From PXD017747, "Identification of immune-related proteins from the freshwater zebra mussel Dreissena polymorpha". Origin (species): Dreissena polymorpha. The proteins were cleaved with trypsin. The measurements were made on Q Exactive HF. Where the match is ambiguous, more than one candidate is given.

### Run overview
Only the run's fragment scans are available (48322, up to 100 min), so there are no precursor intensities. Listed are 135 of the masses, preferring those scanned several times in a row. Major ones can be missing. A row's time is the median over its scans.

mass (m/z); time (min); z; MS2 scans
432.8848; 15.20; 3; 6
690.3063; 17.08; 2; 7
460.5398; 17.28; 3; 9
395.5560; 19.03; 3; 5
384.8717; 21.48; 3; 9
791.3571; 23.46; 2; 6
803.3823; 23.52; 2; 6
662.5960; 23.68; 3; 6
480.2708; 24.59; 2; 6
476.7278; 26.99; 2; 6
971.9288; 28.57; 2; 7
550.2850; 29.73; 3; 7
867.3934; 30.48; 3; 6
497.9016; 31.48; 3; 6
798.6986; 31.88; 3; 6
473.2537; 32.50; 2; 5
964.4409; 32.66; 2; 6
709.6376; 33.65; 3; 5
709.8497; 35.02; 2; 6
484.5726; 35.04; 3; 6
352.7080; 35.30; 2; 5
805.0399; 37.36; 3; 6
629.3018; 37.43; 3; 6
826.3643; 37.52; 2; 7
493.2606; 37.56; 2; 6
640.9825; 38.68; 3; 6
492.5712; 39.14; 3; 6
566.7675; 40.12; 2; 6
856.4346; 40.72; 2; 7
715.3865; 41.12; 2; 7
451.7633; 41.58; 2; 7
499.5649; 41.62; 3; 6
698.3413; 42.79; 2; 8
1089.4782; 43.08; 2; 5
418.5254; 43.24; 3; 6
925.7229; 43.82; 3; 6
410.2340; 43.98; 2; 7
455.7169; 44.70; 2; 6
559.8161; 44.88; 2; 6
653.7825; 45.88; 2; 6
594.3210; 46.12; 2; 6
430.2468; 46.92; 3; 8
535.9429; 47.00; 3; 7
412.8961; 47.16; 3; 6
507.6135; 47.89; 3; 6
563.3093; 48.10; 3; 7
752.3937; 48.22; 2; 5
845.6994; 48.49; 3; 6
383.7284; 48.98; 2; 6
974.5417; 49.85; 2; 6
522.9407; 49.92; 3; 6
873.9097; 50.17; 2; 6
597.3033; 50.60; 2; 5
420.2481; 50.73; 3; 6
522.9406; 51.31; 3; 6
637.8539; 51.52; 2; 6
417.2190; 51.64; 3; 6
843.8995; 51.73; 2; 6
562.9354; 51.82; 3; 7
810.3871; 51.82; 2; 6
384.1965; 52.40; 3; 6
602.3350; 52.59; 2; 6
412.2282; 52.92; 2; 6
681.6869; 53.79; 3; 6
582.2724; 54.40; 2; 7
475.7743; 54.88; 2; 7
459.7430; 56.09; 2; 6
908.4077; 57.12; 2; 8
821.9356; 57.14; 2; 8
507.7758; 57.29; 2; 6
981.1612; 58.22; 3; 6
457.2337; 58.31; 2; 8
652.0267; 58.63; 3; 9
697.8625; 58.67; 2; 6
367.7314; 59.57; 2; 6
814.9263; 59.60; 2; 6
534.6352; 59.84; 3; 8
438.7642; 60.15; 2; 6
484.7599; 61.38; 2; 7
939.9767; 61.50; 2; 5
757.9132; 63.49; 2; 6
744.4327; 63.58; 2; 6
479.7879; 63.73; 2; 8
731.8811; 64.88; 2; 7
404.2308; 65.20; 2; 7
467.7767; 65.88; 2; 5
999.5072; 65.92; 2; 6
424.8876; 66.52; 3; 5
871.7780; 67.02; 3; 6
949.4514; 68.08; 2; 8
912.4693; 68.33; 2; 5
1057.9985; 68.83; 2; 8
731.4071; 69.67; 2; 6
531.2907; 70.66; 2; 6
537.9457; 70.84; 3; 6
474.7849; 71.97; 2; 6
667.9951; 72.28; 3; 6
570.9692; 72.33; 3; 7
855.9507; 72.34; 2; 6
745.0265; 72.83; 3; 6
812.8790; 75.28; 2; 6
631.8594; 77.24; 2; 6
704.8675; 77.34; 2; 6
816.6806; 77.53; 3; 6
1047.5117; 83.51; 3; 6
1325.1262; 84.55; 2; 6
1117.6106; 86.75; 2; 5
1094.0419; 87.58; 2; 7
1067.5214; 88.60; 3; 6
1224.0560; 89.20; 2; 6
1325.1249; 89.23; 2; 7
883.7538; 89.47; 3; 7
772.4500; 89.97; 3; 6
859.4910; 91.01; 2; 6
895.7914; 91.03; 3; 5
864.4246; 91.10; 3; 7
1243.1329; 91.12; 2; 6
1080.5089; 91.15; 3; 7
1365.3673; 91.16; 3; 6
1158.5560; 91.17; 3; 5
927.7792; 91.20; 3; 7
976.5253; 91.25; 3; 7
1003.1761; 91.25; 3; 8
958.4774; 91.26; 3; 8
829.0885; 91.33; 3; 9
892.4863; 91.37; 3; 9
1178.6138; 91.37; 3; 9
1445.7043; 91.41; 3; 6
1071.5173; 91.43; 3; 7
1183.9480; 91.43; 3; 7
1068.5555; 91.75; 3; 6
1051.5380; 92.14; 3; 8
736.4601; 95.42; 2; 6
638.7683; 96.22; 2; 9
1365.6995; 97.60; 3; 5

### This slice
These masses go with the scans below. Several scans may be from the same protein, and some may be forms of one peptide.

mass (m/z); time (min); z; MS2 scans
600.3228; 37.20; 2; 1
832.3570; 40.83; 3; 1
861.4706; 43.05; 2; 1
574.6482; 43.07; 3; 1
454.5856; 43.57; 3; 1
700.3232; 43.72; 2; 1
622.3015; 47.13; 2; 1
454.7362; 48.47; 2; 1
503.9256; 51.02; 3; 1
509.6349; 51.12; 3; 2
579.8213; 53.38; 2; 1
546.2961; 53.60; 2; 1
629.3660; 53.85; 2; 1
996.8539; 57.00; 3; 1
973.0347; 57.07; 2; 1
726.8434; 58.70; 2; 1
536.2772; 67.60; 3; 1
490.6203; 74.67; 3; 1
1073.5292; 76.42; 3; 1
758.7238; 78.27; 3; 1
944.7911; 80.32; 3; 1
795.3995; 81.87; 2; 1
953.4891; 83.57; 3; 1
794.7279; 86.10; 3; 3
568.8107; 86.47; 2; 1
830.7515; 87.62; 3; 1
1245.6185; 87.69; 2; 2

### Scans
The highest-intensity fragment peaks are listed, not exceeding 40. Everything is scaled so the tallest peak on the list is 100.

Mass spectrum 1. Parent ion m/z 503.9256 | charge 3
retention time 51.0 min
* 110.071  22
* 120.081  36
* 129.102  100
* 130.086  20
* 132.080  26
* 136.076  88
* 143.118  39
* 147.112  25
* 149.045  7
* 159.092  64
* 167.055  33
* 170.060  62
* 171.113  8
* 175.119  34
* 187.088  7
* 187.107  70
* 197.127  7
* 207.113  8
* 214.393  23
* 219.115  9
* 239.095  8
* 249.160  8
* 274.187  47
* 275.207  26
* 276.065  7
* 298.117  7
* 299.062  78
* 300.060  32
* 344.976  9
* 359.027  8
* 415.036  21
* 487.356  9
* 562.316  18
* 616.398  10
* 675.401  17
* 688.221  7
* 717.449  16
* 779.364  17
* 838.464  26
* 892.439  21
ID: WQEYDATELVKK
How sure: 0.90
Other possibilities: none close
Fragment matches: 129.102 [y1-H2O]; 136.076 [immonium Y]; 159.092 [immonium W]; 275.207 [y2]; 147.112 [y1]; 130.086 [y1-NH3]; 717.449 [y6]; 616.398 [y5]; 487.356 [y4]; 298.117 [b2-NH3]

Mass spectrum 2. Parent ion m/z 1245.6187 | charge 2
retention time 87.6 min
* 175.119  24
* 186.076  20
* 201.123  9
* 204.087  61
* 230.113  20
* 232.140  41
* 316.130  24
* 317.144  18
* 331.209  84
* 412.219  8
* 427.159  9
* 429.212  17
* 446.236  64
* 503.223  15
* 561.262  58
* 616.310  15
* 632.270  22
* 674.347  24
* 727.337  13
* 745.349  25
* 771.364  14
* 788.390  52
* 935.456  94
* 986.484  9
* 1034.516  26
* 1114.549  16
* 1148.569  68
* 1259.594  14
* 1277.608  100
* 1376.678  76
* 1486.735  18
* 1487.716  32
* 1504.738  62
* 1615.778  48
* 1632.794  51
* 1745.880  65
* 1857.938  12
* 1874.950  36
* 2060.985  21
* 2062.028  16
ID: ISTQWELQQVENVFNIDDVGR
How sure: 0.75
Other possibilities: none close
Fragment matches: 1277.608 [y11]; 935.456 [y8]; 331.209 [y3]; 1376.678 [y12]; 1148.569 [y10]; 1745.880 [y15]; 446.236 [y4]; 1504.738 [y13]; 561.262 [y5]; 788.390 [y7]; 1632.794 [y14]; 1615.778 [y14-NH3]; 232.140 [y2]; 1487.716 [y13-NH3]; 1034.516 [y9]; 745.349 [b6]; 175.119 [y1]; 316.130 [int. WE]; 674.347 [y6]; 2060.985 [y17]; 230.113 [int. TQ]; 317.144 [int. STQ]; 1486.735 [y13-H2O]; 429.212 [y4-NH3]; 1114.549 [b9]; 503.223 [int. STQW]; 616.310 [b5]; 1259.594 [y11-H2O]; 771.364 [y7-NH3]; 727.337 [b6-H2O]; 986.484 [b8]; 201.123 [b2]; 412.219 [b4-H2O]

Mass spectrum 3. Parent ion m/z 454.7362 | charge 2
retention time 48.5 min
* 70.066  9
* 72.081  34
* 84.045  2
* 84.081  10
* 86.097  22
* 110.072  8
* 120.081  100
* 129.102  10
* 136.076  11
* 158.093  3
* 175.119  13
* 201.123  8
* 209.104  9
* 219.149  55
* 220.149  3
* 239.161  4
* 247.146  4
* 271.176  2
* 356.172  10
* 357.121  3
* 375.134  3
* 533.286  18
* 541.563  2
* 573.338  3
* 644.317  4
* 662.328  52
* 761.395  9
ID: FVENMLR
How sure: 0.85
Other possibilities: none close
Fragment matches: 120.081 [immonium F]; 219.149 [a2]; 662.328 [y5]; 72.081 [immonium V]; 86.097 [immonium L/I]; 533.286 [y4]; 175.119 [y1]; 761.395 [y6]; 247.146 [b2]; 644.317 [y5-H2O]; 375.134 [int. ENM]; 158.093 [y1-NH3]; 357.121 [int. ENM-H2O]; 271.176 [y2-NH3]; 84.045 [immonium E-H2O]

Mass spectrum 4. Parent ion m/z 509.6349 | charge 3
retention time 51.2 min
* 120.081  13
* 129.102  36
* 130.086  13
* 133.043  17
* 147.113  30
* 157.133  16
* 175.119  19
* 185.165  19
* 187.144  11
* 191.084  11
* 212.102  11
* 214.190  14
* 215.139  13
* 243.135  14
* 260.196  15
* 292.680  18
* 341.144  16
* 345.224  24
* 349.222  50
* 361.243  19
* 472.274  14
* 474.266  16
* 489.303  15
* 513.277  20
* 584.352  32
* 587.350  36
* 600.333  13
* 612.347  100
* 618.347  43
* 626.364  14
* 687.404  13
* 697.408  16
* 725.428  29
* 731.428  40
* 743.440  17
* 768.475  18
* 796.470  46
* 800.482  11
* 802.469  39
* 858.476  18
ID: VIRNELALEQTLK
How sure: 0.50
Other possibilities: VLRNELALEQTLK [0.50]
The I/L forms fit the peaks equally well.
Fragment matches, assuming the first: 612.347 [b5]; 796.470 [b7]; 618.347 [y5]; 731.428 [y6]; 802.469 [y7]; 129.102 [y1-H2O]; 584.352 [a5]; 147.113 [y1]; 725.428 [b6]; 513.277 [int. IRNE]; 361.243 [y3]; 185.165 [a2]; 768.475 [a7]; 260.196 [y2]; 489.303 [y4]; 243.135 [int. EL]; 472.274 [y4-NH3]; 600.333 [y5-H2O]; 130.086 [y1-NH3]; 215.139 [int. TL]; 187.144 [int. TL-CO]

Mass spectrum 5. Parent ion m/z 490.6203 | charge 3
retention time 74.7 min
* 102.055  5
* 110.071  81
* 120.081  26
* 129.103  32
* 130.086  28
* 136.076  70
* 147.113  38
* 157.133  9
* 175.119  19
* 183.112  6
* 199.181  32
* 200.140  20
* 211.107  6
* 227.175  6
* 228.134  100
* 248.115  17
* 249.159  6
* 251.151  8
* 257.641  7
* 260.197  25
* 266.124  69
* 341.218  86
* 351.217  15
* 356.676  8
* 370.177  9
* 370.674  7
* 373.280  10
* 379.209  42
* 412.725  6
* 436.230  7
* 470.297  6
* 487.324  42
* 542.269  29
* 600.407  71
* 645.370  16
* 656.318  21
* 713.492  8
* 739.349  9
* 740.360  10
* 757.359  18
ID: GAHIYNTLINLIK
How sure: 0.99
Other possibilities: none close
Fragment matches: 228.134 [int. IN]; 341.218 [int. LIN]; 110.071 [immonium H]; 600.407 [y5]; 136.076 [immonium Y]; 266.124 [b3]; 487.324 [y4]; 379.209 [b4]; 147.113 [y1]; 129.103 [y1-H2O]; 199.181 [int. LI-CO]; 542.269 [b5]; 130.086 [y1-NH3]; 260.197 [y2]; 656.318 [b6]; 200.140 [int. IN-CO]; 757.359 [b7]; 248.115 [b3-H2O]; 373.280 [y3]; 739.349 [b7-H2O]; 370.177 [b7-H2O++]; 713.492 [y6]; 251.151 [int. HI]; 370.674 [b7-NH3++]; 470.297 [y4-NH3]; 227.175 [int. LI]

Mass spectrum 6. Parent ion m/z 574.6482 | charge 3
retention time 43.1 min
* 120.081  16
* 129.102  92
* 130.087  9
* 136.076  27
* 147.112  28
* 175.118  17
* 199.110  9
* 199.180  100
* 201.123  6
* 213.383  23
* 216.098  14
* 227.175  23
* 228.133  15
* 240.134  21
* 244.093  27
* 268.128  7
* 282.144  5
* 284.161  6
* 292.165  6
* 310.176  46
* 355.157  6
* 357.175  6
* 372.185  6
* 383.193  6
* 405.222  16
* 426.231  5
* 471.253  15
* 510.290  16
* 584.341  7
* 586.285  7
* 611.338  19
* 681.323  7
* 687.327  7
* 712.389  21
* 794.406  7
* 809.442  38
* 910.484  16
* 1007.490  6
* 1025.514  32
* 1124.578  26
ID: ILNEKVDTPTTTVYK
How sure: 0.99
Other possibilities: none close
Fragment matches: 199.180 [a2]; 129.102 [y1-H2O]; 310.176 [y2]; 809.442 [y7]; 1025.514 [y9]; 147.112 [y1]; 136.076 [immonium Y]; 244.093 [int. NE]; 1124.578 [y10]; 227.175 [b2]; 712.389 [y6]; 611.338 [y5]; 405.222 [y7++]; 510.290 [y4]; 910.484 [y8]; 228.133 [int. LN]; 471.253 [int. NEKV]; 216.098 [int. NE-CO]; 130.087 [y1-NH3]; 357.175 [int. LNE]; 292.165 [y2-H2O]; 201.123 [int. TV]; 372.185 [int. NEK]

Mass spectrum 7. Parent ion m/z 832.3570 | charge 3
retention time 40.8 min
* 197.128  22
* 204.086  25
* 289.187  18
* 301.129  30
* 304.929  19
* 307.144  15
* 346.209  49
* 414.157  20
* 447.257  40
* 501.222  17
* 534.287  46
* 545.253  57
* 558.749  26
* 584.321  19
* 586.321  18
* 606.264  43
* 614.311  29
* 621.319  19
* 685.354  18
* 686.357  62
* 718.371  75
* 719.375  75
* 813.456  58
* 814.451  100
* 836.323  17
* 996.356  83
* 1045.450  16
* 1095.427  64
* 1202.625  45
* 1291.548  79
ID: HYMIGSGNGQASPVVC(+57.02)DDGGGQC(+57.02)K at M+1
How sure: 0.90
Other possibilities: none close
Fragment matches: 996.356 [y9]; 1291.548 [y12]; 1095.427 [y10]; 545.253 [b4]; 606.264 [y6]; 301.129 [b2]; 558.749 [b11++]; 414.157 [b3-H2O]; 836.323 [y8]; 1045.450 [b10]; 307.144 [y2]

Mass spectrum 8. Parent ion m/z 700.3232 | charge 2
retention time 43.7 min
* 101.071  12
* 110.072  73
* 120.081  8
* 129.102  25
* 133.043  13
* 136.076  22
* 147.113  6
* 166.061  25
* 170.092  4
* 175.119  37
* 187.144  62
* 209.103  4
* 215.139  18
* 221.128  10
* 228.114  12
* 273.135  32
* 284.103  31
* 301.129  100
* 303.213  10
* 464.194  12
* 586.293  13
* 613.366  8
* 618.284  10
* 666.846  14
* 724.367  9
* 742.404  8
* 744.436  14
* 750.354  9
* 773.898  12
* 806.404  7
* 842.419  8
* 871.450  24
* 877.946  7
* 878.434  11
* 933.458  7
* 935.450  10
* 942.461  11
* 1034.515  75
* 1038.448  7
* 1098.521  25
ID: YHYEEM(+15.99)LLER at M+1
How sure: 0.99
Other possibilities: none close
Fragment matches: 301.129 [b2]; 1034.515 [y8-CH4SO]; 110.072 [immonium H]; 175.119 [y1]; 273.135 [a2]; 1098.521 [y8]; 871.450 [y7-CH4SO]; 136.076 [immonium Y]; 586.293 [y9-CH4SO++]; 464.194 [b3]; 935.450 [y7]; 618.284 [y9++]; 613.366 [y5-CH4SO]; 742.404 [y6-CH4SO]; 806.404 [y6]

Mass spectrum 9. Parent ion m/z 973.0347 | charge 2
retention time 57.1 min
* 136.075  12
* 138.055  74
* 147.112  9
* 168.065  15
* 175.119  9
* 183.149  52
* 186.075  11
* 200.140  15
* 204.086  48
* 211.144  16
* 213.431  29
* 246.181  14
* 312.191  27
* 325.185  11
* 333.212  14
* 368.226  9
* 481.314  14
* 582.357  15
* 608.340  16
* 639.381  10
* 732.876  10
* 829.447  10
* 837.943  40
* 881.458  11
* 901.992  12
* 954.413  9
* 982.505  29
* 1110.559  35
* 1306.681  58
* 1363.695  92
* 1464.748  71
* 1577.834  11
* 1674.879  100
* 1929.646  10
ID: AAKPITGPVQTC(+57.02)IQFSVK
How sure: 0.75
Other possibilities: none close
Fragment matches: 1674.879 [y15]; 1363.695 [y12]; 1464.748 [y13]; 1306.681 [y11]; 183.149 [int. PI-CO]; 837.943 [y15++]; 1110.559 [y9]; 982.505 [y8]; 312.191 [int. PIT]; 608.340 [y5]; 211.144 [int. PI]; 200.140 [int. AK]; 582.357 [b6]; 246.181 [y2]; 481.314 [b5]; 333.212 [y3]; 901.992 [y16++]; 1577.834 [y14]; 881.458 [y7]; 325.185 [int. PVQ]; 639.381 [b7]; 732.876 [y13++]; 147.112 [y1]; 368.226 [b4]

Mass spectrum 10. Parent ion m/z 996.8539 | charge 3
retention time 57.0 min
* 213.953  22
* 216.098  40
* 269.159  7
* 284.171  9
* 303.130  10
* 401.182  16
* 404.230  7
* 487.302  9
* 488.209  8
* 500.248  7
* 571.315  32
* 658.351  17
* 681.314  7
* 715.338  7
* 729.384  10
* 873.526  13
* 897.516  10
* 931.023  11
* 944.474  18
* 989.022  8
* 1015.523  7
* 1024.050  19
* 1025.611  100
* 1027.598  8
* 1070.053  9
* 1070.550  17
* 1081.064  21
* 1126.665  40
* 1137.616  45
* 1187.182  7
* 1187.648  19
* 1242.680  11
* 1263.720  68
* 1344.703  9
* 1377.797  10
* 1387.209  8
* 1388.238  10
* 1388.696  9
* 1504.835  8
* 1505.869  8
ID: SQSGQQVLNADDLQQIHTPQTVIRPSK
How sure: 0.90
Other possibilities: none close
Fragment matches: 1025.611 [y9]; 1263.720 [y11]; 1137.616 [y20++]; 216.098 [b2]; 1126.665 [y10]; 1081.064 [y19++]; 1024.050 [y18++]; 931.023 [y16++]; 1242.680 [y22-NH3++]; 303.130 [b3]; 487.302 [y4]; 488.209 [b5]; 715.338 [b7]

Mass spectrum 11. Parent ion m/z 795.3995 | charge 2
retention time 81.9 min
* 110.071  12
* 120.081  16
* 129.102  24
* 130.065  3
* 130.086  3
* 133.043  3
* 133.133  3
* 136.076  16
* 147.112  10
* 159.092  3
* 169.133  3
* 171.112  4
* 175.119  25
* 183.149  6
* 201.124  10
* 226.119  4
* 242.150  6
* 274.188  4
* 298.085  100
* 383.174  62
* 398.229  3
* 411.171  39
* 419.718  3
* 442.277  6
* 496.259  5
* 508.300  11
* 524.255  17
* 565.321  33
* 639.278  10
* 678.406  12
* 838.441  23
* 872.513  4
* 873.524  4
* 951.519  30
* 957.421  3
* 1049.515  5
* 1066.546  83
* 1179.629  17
ID: C(+39.99)GPLIDLC(+57.02)LGPHVR
How sure: 0.70
Other possibilities: none close
Fragment matches: 298.085 [b3]; 1066.546 [y9]; 383.174 [a4]; 411.171 [b4]; 565.321 [y5]; 951.519 [y8]; 175.119 [y1]; 838.441 [y7]; 524.255 [b5]; 1179.629 [y10]; 678.406 [y6]; 110.071 [immonium H]; 508.300 [y4]; 639.278 [b6]; 496.259 [a5]; 1049.515 [y9-NH3]; 171.112 [int. LG]; 274.188 [y2]; 133.043 [immonium C(cam)]; 419.718 [y7++]

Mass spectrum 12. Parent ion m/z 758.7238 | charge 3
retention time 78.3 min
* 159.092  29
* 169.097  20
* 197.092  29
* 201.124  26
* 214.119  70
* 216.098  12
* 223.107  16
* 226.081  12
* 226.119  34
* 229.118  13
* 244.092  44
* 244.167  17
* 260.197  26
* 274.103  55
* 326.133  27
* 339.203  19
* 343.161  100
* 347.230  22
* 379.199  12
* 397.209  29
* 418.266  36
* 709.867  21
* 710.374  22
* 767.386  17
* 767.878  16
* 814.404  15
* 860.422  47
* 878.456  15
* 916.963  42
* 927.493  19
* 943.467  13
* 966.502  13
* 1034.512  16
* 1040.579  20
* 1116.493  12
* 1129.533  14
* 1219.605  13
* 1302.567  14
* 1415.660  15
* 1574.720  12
ID: VNEVLWDLDRPFEQDASLK
How sure: 0.90
Other possibilities: none close
Fragment matches: 343.161 [b3]; 214.119 [b2]; 274.103 [int. DAS]; 860.422 [y14++]; 244.092 [int. NE]; 916.963 [y15++]; 418.266 [y4]; 159.092 [immonium W]; 197.092 [b2-NH3]; 326.133 [b3-NH3]; 201.124 [y4-NH3++]; 260.197 [y2]; 710.374 [y12++ 13C]; 347.230 [y3]; 709.867 [y12++]; 767.386 [y13++]; 1034.512 [y9]; 229.118 [int. EV]; 966.502 [y16++]; 226.081 [int. NE-H2O]; 216.098 [int. NE-CO]

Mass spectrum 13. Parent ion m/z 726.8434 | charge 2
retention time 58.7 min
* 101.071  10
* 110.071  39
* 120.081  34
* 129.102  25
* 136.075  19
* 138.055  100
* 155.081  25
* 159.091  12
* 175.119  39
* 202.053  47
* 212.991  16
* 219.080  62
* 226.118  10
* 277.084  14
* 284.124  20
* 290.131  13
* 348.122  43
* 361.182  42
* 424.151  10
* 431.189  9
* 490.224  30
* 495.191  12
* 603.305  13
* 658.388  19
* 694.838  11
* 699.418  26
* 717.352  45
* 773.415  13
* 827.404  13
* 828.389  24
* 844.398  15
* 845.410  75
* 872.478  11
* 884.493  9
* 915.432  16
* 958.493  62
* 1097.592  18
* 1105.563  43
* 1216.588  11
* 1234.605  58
ID: AM(+15.99)EFLQNIEGER
How sure: 0.99
Other possibilities: none close
Fragment matches: 845.410 [y7]; 219.080 [b2]; 958.493 [y8]; 1234.605 [y10]; 717.352 [y6]; 348.122 [b3]; 1105.563 [y9]; 361.182 [y3]; 175.119 [y1]; 120.081 [immonium F]; 490.224 [y4]; 155.081 [b2-CH4SO]; 828.389 [y7-NH3]; 284.124 [b3-CH4SO]; 277.084 [int. M(+15.99)E]; 603.305 [y5]; 827.404 [y7-H2O]; 495.191 [b4]; 1216.588 [y10-H2O]; 694.838 [precursor-CH4SO++]; 424.151 [int. M(+15.99)EF]; 101.071 [immonium Q]; 431.189 [b4-CH4SO]

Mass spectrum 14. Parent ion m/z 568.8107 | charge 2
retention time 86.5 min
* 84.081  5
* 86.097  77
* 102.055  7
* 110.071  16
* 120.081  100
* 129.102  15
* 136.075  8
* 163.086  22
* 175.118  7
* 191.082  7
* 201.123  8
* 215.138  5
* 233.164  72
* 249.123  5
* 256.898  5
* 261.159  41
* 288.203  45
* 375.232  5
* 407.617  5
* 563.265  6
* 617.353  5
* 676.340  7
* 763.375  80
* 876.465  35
ID: FLISLC(+57.02)DIR
How sure: 0.99
Other possibilities: none close
Fragment matches: 120.081 [immonium F]; 763.375 [y6]; 86.097 [immonium L/I]; 233.164 [a2]; 288.203 [y2]; 261.159 [b2]; 876.465 [y7]; 201.123 [int. IS]; 175.118 [y1]; 676.340 [y5]; 563.265 [y4]

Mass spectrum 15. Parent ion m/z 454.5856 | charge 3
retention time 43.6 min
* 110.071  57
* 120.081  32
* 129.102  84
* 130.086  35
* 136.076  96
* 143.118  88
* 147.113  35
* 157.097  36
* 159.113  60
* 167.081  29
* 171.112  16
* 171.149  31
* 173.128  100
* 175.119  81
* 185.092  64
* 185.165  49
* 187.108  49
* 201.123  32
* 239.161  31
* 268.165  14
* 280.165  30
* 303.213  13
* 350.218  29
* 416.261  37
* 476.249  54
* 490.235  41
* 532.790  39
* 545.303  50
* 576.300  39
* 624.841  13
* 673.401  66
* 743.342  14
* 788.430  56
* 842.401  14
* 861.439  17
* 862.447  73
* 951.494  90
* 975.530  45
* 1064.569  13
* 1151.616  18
ID: IPSIYDKEQLR
How sure: 0.99
Other possibilities: none close
Fragment matches: 136.076 [immonium Y]; 951.494 [y7]; 175.119 [y1]; 673.401 [y5]; 788.430 [y6]; 476.249 [y7++]; 545.303 [y4]; 532.790 [y8++]; 576.300 [y9++]; 416.261 [y3]; 280.165 [b3-H2O]; 1151.616 [y9]; 1064.569 [y8]; 624.841 [y10++]

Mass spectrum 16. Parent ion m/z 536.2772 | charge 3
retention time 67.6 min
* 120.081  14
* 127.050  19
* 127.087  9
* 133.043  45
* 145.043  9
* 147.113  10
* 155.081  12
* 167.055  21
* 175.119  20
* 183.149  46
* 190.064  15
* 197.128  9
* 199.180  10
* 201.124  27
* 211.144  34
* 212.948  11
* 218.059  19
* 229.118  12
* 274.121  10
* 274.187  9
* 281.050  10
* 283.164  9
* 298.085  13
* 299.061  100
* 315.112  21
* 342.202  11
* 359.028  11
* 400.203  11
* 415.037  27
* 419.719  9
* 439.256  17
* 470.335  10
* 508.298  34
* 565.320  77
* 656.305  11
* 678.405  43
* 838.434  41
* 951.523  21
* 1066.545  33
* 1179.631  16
ID: C(+57.02)GPLIDLC(+57.02)LGPHVR
How sure: 0.99
Other possibilities: none close
Fragment matches: 565.320 [y5]; 183.149 [int. PL-CO]; 133.043 [a1]; 678.405 [y6]; 838.434 [y7]; 508.298 [y4]; 211.144 [int. PL]; 1066.545 [y9]; 201.124 [int. ID-CO]; 951.523 [y8]; 315.112 [b3]; 175.119 [y1]; 218.059 [b2]; 439.256 [int. PLID]; 1179.631 [y10]; 190.064 [a2]; 155.081 [int. GP]; 229.118 [int. ID]; 342.202 [int. LID]; 656.305 [b6]; 274.121 [int. LC(+57.02)]; 283.164 [y5++]; 274.187 [y2]; 127.087 [int. GP-CO]; 419.719 [y7++]

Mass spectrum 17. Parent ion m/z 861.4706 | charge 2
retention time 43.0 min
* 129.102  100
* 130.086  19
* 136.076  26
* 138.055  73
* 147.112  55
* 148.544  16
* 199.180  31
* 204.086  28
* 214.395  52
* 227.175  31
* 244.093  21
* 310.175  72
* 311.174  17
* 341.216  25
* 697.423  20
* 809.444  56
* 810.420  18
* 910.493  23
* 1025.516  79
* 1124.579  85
Same neutral mass as scan 6, at another charge and at about the same time. Recurring here: that scan's b2, y1, y2, y7, y8, y9 and y10.
ID: ILNEKVDTPTTTVYK
How sure: 0.99
Other possibilities: none close
Fragment matches: 129.102 [y1-H2O]; 1124.579 [y10]; 1025.516 [y9]; 310.175 [y2]; 809.444 [y7]; 147.112 [y1]; 199.180 [a2]; 227.175 [b2]; 136.076 [immonium Y]; 341.216 [b3]; 910.493 [y8]; 244.093 [int. NE]; 697.423 [b6]; 130.086 [y1-NH3]

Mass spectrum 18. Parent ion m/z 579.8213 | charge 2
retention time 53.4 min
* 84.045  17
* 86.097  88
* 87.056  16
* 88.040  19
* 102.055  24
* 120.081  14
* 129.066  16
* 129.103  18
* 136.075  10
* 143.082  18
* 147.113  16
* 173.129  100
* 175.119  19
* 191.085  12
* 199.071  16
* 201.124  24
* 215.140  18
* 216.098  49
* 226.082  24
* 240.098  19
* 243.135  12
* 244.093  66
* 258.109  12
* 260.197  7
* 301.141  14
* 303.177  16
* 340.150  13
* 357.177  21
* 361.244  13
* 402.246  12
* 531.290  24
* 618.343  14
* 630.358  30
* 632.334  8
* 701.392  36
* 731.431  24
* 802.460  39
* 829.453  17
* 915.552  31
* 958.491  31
ID: NELALEQTLK
How sure: 0.99
Other possibilities: none close
Fragment matches: 86.097 [immonium L/I]; 244.093 [b2]; 216.098 [a2]; 802.460 [y7]; 915.552 [y8]; 226.082 [b2-H2O]; 102.055 [immonium E]; 731.431 [y6]; 357.177 [b3]; 240.098 [int. EQ-H2O]; 215.140 [int. TL]; 129.103 [y1-H2O]; 84.045 [immonium E-H2O]; 147.113 [y1]; 87.056 [a1]; 618.343 [y5]; 361.244 [y3]; 340.150 [b3-NH3]; 243.135 [int. EL]; 258.109 [int. EQ]; 260.197 [y2]

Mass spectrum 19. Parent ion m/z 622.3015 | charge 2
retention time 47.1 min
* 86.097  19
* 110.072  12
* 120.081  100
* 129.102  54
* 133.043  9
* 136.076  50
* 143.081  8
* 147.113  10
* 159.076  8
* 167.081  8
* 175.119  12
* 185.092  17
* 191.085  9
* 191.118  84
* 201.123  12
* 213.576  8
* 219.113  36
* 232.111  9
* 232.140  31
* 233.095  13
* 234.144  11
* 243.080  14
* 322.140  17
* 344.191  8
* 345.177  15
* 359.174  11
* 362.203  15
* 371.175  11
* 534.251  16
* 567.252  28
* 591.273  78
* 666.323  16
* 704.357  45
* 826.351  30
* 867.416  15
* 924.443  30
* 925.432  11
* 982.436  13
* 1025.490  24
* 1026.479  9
ID: AFTGYLGGDQSK
How sure: 0.99
Other possibilities: none close
Fragment matches: 120.081 [immonium F]; 191.118 [a2]; 591.273 [y6]; 129.102 [y1-H2O]; 136.076 [immonium Y]; 704.357 [y7]; 219.113 [b2]; 924.443 [y9]; 1025.490 [y10]; 86.097 [immonium L/I]; 322.140 [int. TGY]; 534.251 [y5]; 345.177 [y3-NH3]; 867.416 [y8]; 362.203 [y3]; 234.144 [y2]; 359.174 [b4-H2O]; 147.113 [y1]; 344.191 [y3-H2O]; 159.076 [int. TG]

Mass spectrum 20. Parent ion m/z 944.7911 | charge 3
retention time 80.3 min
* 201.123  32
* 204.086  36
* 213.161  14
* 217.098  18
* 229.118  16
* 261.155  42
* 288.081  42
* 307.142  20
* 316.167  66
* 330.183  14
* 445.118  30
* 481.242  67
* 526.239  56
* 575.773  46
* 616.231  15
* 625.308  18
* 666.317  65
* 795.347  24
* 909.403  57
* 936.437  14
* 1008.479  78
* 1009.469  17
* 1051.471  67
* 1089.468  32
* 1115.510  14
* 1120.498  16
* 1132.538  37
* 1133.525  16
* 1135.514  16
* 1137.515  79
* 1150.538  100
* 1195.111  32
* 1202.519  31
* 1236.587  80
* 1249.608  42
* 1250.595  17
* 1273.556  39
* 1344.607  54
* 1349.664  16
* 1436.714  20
ID: TPATTFTSGNGVVFSQVEVNEGQGYNK at M+1
How sure: 0.50
Other possibilities: TPATTFTSGN(+0.98)GVVFSQVEVNEGQGYNK [0.35]
A deamidated peptide is hard to tell from a heavier isotope of the unmodified one.
Fragment matches, assuming the first: 1236.587 [y11]; 1137.515 [y10]; 1008.479 [y9]; 481.242 [y4]; 666.317 [y6]; 909.403 [y8]; 261.155 [y2]; 1120.498 [y10-NH3]

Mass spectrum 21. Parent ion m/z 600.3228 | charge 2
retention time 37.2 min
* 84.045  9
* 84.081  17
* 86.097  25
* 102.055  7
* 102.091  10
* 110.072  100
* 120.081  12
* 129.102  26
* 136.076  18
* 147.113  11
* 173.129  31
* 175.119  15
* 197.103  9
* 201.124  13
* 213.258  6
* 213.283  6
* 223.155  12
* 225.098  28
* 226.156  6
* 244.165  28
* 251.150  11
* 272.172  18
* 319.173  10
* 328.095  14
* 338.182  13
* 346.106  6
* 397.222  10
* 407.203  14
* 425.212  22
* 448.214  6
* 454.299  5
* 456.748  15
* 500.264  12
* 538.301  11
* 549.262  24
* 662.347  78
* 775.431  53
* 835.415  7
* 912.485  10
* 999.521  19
ID: SLSHILTESGR
How sure: 0.99
Other possibilities: none close
Fragment matches: 110.072 [immonium H]; 662.347 [y6]; 775.431 [y7]; 173.129 [a2]; 225.098 [int. SH]; 86.097 [immonium L/I]; 549.262 [y5]; 425.212 [b4]; 999.521 [y9]; 175.119 [y1]; 456.748 [y8++]; 407.203 [b4-H2O]; 338.182 [int. LSH]; 201.124 [b2]; 223.155 [int. HI-CO]; 500.264 [y9++]; 251.150 [int. HI]; 538.301 [b5]; 319.173 [y3]; 397.222 [a4]; 912.485 [y8]; 84.045 [immonium E-H2O]; 197.103 [int. SH-CO]; 102.055 [immonium E]; 448.214 [y4]

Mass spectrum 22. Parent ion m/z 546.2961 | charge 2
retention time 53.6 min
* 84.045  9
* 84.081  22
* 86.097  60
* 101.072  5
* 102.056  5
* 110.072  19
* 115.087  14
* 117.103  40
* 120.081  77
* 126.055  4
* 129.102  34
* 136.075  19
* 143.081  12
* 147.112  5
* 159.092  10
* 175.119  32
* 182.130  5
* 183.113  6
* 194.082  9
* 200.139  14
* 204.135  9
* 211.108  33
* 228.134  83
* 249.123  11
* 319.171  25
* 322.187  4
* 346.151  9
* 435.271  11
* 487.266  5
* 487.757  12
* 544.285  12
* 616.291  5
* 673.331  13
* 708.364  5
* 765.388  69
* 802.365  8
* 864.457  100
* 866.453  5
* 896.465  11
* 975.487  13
ID: VQVGGSELFR
How sure: 0.99
Other possibilities: none close
Fragment matches: 864.457 [y8]; 228.134 [b2]; 120.081 [immonium F]; 765.388 [y7]; 86.097 [immonium L/I]; 211.108 [b2-NH3]; 175.119 [y1]; 200.139 [a2]; 975.487 [y9-NH3]; 487.757 [y9-H2O++]; 435.271 [y3]; 84.045 [immonium E-H2O]; 101.072 [immonium Q]; 102.056 [immonium E]; 708.364 [y6]; 322.187 [y2]

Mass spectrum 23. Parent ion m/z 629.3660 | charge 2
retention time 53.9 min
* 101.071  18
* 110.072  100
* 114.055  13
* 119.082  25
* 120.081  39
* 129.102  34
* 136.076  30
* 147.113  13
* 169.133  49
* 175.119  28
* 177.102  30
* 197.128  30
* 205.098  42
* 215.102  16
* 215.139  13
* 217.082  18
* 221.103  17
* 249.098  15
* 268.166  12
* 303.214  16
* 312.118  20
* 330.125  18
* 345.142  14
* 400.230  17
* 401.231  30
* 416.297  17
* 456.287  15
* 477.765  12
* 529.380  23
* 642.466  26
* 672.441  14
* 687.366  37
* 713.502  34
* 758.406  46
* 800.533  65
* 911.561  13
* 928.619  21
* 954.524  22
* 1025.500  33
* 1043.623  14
ID: (+42.01)-ATDQSALLLRK
How sure: 0.90
Other possibilities: none close
Fragment matches: 800.533 [y7]; 129.102 [y1-H2O]; 713.502 [y6]; 642.466 [y5]; 529.380 [y4]; 312.118 [b3-H2O]; 101.071 [immonium Q]; 330.125 [b3]; 416.297 [y3]; 303.214 [y2]; 215.102 [b2]; 456.287 [y8-NH3++]; 345.142 [int. TDQ]; 1043.623 [y9]; 147.113 [y1]; 114.055 [b1]; 911.561 [y8-NH3]

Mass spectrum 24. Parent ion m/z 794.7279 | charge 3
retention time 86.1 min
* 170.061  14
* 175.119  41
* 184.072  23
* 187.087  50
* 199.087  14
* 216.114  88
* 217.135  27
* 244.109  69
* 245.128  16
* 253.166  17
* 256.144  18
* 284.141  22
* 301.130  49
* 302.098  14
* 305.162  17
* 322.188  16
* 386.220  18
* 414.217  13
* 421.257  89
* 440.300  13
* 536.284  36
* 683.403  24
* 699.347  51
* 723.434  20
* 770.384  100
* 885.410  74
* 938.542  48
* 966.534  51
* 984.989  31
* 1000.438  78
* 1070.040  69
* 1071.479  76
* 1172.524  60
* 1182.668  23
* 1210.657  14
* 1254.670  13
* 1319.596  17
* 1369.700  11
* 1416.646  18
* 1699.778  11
ID: GWGIIRPWPFTADDAYDVFR
How sure: 0.75
Other possibilities: none close
Fragment matches: 770.384 [y6]; 421.257 [y3]; 216.114 [a2]; 1000.438 [y8]; 1071.479 [y9]; 885.410 [y7]; 1070.040 [y18++]; 244.109 [b2]; 1172.524 [y10]; 966.534 [b8]; 699.347 [y5]; 301.130 [b3]; 938.542 [a8]; 175.119 [y1]; 536.284 [y4]; 984.989 [y16++]; 217.135 [int. PF-CO]; 683.403 [b6]; 1182.668 [a10]; 284.141 [int. PW]; 256.144 [int. PW-CO]; 1416.646 [y12]; 386.220 [a4]; 1319.596 [y11]; 305.162 [y2-NH3]; 322.188 [y2]; 245.128 [int. PF]; 302.098 [int. ADD]; 1210.657 [b10]; 440.300 [int. GIIR]; 414.217 [b4]; 1699.778 [y14]

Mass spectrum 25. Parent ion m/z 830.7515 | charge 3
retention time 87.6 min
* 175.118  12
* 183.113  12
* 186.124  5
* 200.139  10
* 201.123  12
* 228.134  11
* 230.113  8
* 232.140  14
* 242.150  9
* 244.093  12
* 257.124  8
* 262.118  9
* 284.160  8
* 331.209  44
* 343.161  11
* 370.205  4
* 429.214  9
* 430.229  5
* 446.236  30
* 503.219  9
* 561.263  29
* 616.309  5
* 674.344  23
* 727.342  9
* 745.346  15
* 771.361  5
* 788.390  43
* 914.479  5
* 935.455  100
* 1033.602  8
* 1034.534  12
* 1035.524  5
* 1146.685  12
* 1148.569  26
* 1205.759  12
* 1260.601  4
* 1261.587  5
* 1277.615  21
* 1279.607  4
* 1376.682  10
ID: ISTQWELQQVENVFNIDDVGR
How sure: 0.75
Other possibilities: none close
Fragment matches: 935.455 [y8]; 331.209 [y3]; 788.390 [y7]; 446.236 [y4]; 561.263 [y5]; 1148.569 [y10]; 674.344 [y6]; 1277.615 [y11]; 745.346 [b6]; 232.140 [y2]; 175.118 [y1]; 201.123 [b2]; 1034.534 [y9]; 244.093 [int. EN]; 183.113 [b2-H2O]; 228.134 [int. QV]; 343.161 [int. VEN]; 1376.682 [y12]; 200.139 [int. QV-CO]; 262.118 [int. FN]; 242.150 [int. LQ]; 429.214 [y4-NH3]; 727.342 [b6-H2O]; 257.124 [int. QQ]; 230.113 [int. TQ]; 284.160 [b3-H2O]; 616.309 [b5]; 771.361 [y7-NH3]; 430.229 [b4]

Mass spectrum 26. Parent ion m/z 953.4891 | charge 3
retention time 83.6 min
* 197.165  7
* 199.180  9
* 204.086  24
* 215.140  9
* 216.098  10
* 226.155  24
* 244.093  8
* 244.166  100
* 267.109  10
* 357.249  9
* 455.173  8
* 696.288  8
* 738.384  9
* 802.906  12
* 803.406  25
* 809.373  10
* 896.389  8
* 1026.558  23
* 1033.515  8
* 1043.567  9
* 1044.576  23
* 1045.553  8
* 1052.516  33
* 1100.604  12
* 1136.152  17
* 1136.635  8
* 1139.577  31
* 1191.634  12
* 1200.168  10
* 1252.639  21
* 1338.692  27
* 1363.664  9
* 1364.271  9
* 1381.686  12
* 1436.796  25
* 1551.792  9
ID: KIGVEQELFFFHELSPGSC(+57.02)FFLPK at M+2
How sure: 0.90
Other possibilities: none close
Fragment matches: 244.166 [y2]; 1052.516 [y9]; 1338.692 [b11]; 803.406 [b13++ 13C]; 226.155 [y2-H2O]; 1044.576 [b9]; 1026.558 [b9-H2O]; 1252.639 [y11]; 1191.634 [b10]; 1381.686 [y12]; 802.906 [b13++]; 267.109 [int. HE]; 738.384 [b12++]; 357.249 [y3]; 1363.664 [y12-H2O]; 455.173 [int. C(+57.02)FF]

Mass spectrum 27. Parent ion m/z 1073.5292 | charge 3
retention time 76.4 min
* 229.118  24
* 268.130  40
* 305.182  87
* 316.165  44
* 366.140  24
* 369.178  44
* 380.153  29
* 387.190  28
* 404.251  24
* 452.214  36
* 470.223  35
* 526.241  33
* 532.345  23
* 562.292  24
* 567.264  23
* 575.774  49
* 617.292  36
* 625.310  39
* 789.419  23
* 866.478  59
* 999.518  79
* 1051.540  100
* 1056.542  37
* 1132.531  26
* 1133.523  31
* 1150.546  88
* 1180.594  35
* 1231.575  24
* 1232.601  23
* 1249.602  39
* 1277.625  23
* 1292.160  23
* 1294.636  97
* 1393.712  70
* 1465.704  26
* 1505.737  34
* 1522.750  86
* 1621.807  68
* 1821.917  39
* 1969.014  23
ID: TPATTFTSGN(+0.98)GVVFSQVEVNEGQGYNKVTGK at M+1
How sure: 0.85
Other possibilities: none close
Fragment matches: 1294.636 [y12]; 305.182 [y3]; 1522.750 [y14]; 1393.712 [y13]; 1621.807 [y15]; 866.478 [y8]; 1249.602 [y24++]; 1180.594 [y11]; 1505.737 [y14-NH3]; 1465.704 [y28-H2O++]; 229.118 [int. VE]; 404.251 [y4]; 532.345 [y5]

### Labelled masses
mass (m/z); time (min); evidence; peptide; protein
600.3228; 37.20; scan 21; SLSHILTESGR; a variant or close relative of Uncharacterized protein (A0A9D4JC29)
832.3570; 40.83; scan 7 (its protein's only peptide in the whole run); HYMIGSGNGQASPVVC(+57.02)DDGGGQC(+57.02)K at M+1; Alpha-macroglobulin receptor-binding domain-containing protein (A0A9D4NQI4) (rests on one peptide)
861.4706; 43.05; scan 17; ILNEKVDTPTTTVYK; threonine--tRNA ligase (A0A9D4DAY6)
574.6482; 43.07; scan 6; ILNEKVDTPTTTVYK; threonine--tRNA ligase (A0A9D4DAY6)
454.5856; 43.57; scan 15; IPSIYDKEQLR; Adapter molecule Crk (A0A9D4MV96)
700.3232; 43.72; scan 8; YHYEEM(+15.99)LLER at M+1; a variant or close relative of Uncharacterized protein (A0A9D4JC29)
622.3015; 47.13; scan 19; AFTGYLGGDQSK; S-formylglutathione hydrolase (A0A9D4JJM2)
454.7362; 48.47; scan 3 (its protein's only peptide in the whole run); FVENMLR; Uncharacterized protein (A0A9D4EEP4) (rests on one peptide)
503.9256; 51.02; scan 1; WQEYDATELVKK; S-formylglutathione hydrolase (A0A9D4JJM2)
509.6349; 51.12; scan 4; VIRNELALEQTLK (I or L uncertain); Uncharacterized protein (A0A9D4JC29)
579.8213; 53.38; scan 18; NELALEQTLK; Uncharacterized protein (A0A9D4JC29)
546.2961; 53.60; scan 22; VQVGGSELFR; Adapter molecule Crk (A0A9D4MV96)
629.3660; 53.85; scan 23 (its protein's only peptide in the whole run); (+42.01)-ATDQSALLLRK; E2 ubiquitin-conjugating enzyme (A0A9D4NAT7) (rests on one peptide)
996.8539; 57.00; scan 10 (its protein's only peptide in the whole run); SQSGQQVLNADDLQQIHTPQTVIRPSK; Beta-lactamase-related domain-containing protein (A0A9D4KFE2) (rests on one peptide)
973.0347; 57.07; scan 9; AAKPITGPVQTC(+57.02)IQFSVK (uncertain); -
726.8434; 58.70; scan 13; AM(+15.99)EFLQNIEGER; Actin-modulator (A0A9D4MQI3)
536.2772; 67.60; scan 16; C(+57.02)GPLIDLC(+57.02)LGPHVR; threonine--tRNA ligase (A0A9D4DAY6)
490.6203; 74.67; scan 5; GAHIYNTLINLIK; threonine--tRNA ligase (A0A9D4DAY6)
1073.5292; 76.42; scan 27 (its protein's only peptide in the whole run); TPATTFTSGN(+0.98)GVVFSQVEVNEGQGYNKVTGK at M+1; C1q domain-containing protein (A0A9D4GDG1) (rests on one peptide)
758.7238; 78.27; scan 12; VNEVLWDLDRPFEQDASLK; threonine--tRNA ligase (A0A9D4DAY6)
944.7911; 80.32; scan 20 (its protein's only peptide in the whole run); TPATTFTSGNGVVFSQVEVNEGQGYNK at M+1 (uncertain); C1q domain-containing protein (A0A9D4GDG1) (rests on one peptide)
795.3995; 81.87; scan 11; C(+39.99)GPLIDLC(+57.02)LGPHVR (uncertain); threonine--tRNA ligase (A0A9D4DAY6), if the peptide is right
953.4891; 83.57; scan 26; KIGVEQELFFFHELSPGSC(+57.02)FFLPK at M+2; threonine--tRNA ligase (A0A9D4DAY6)
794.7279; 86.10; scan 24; GWGIIRPWPFTADDAYDVFR (uncertain); -
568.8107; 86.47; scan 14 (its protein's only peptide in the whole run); FLISLC(+57.02)DIR; Uncharacterized protein (A0A9D4G8U5) (rests on one peptide)
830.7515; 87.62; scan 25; ISTQWELQQVENVFNIDDVGR (uncertain); -
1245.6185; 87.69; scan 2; ISTQWELQQVENVFNIDDVGR (uncertain); -

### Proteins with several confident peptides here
- Scans 1 and 19: 2 peptides of S-formylglutathione hydrolase (DPMN_143380, A0A9D4JJM2). These scans cover residues 217-240 of its 312 residues.
- Scans 4, 8, 18 and 21: 4 peptides of Uncharacterized protein (DPMN_135829, A0A9D4JC29) or of its close relatives.
- Scans 5, 6, 12, 16, 17 and 26: 5 peptides of threonine--tRNA ligase (DPMN_048285, A0A9D4DAY6). These scans cover residues 97-115, 213-241 and 299-335 of its 703 residues. Scan 11 may belong here too.
- Scans 15 and 22: 2 peptides of Adapter molecule Crk (DPMN_008509, A0A9D4MV96). These scans cover residues 65-74 and 204-214 of its 255 residues.
- Scans 20 and 27: 2 peptides of C1q domain-containing protein (DPMN_143321, A0A9D4GDG1). These scans cover residues 120-150 of its 243 residues.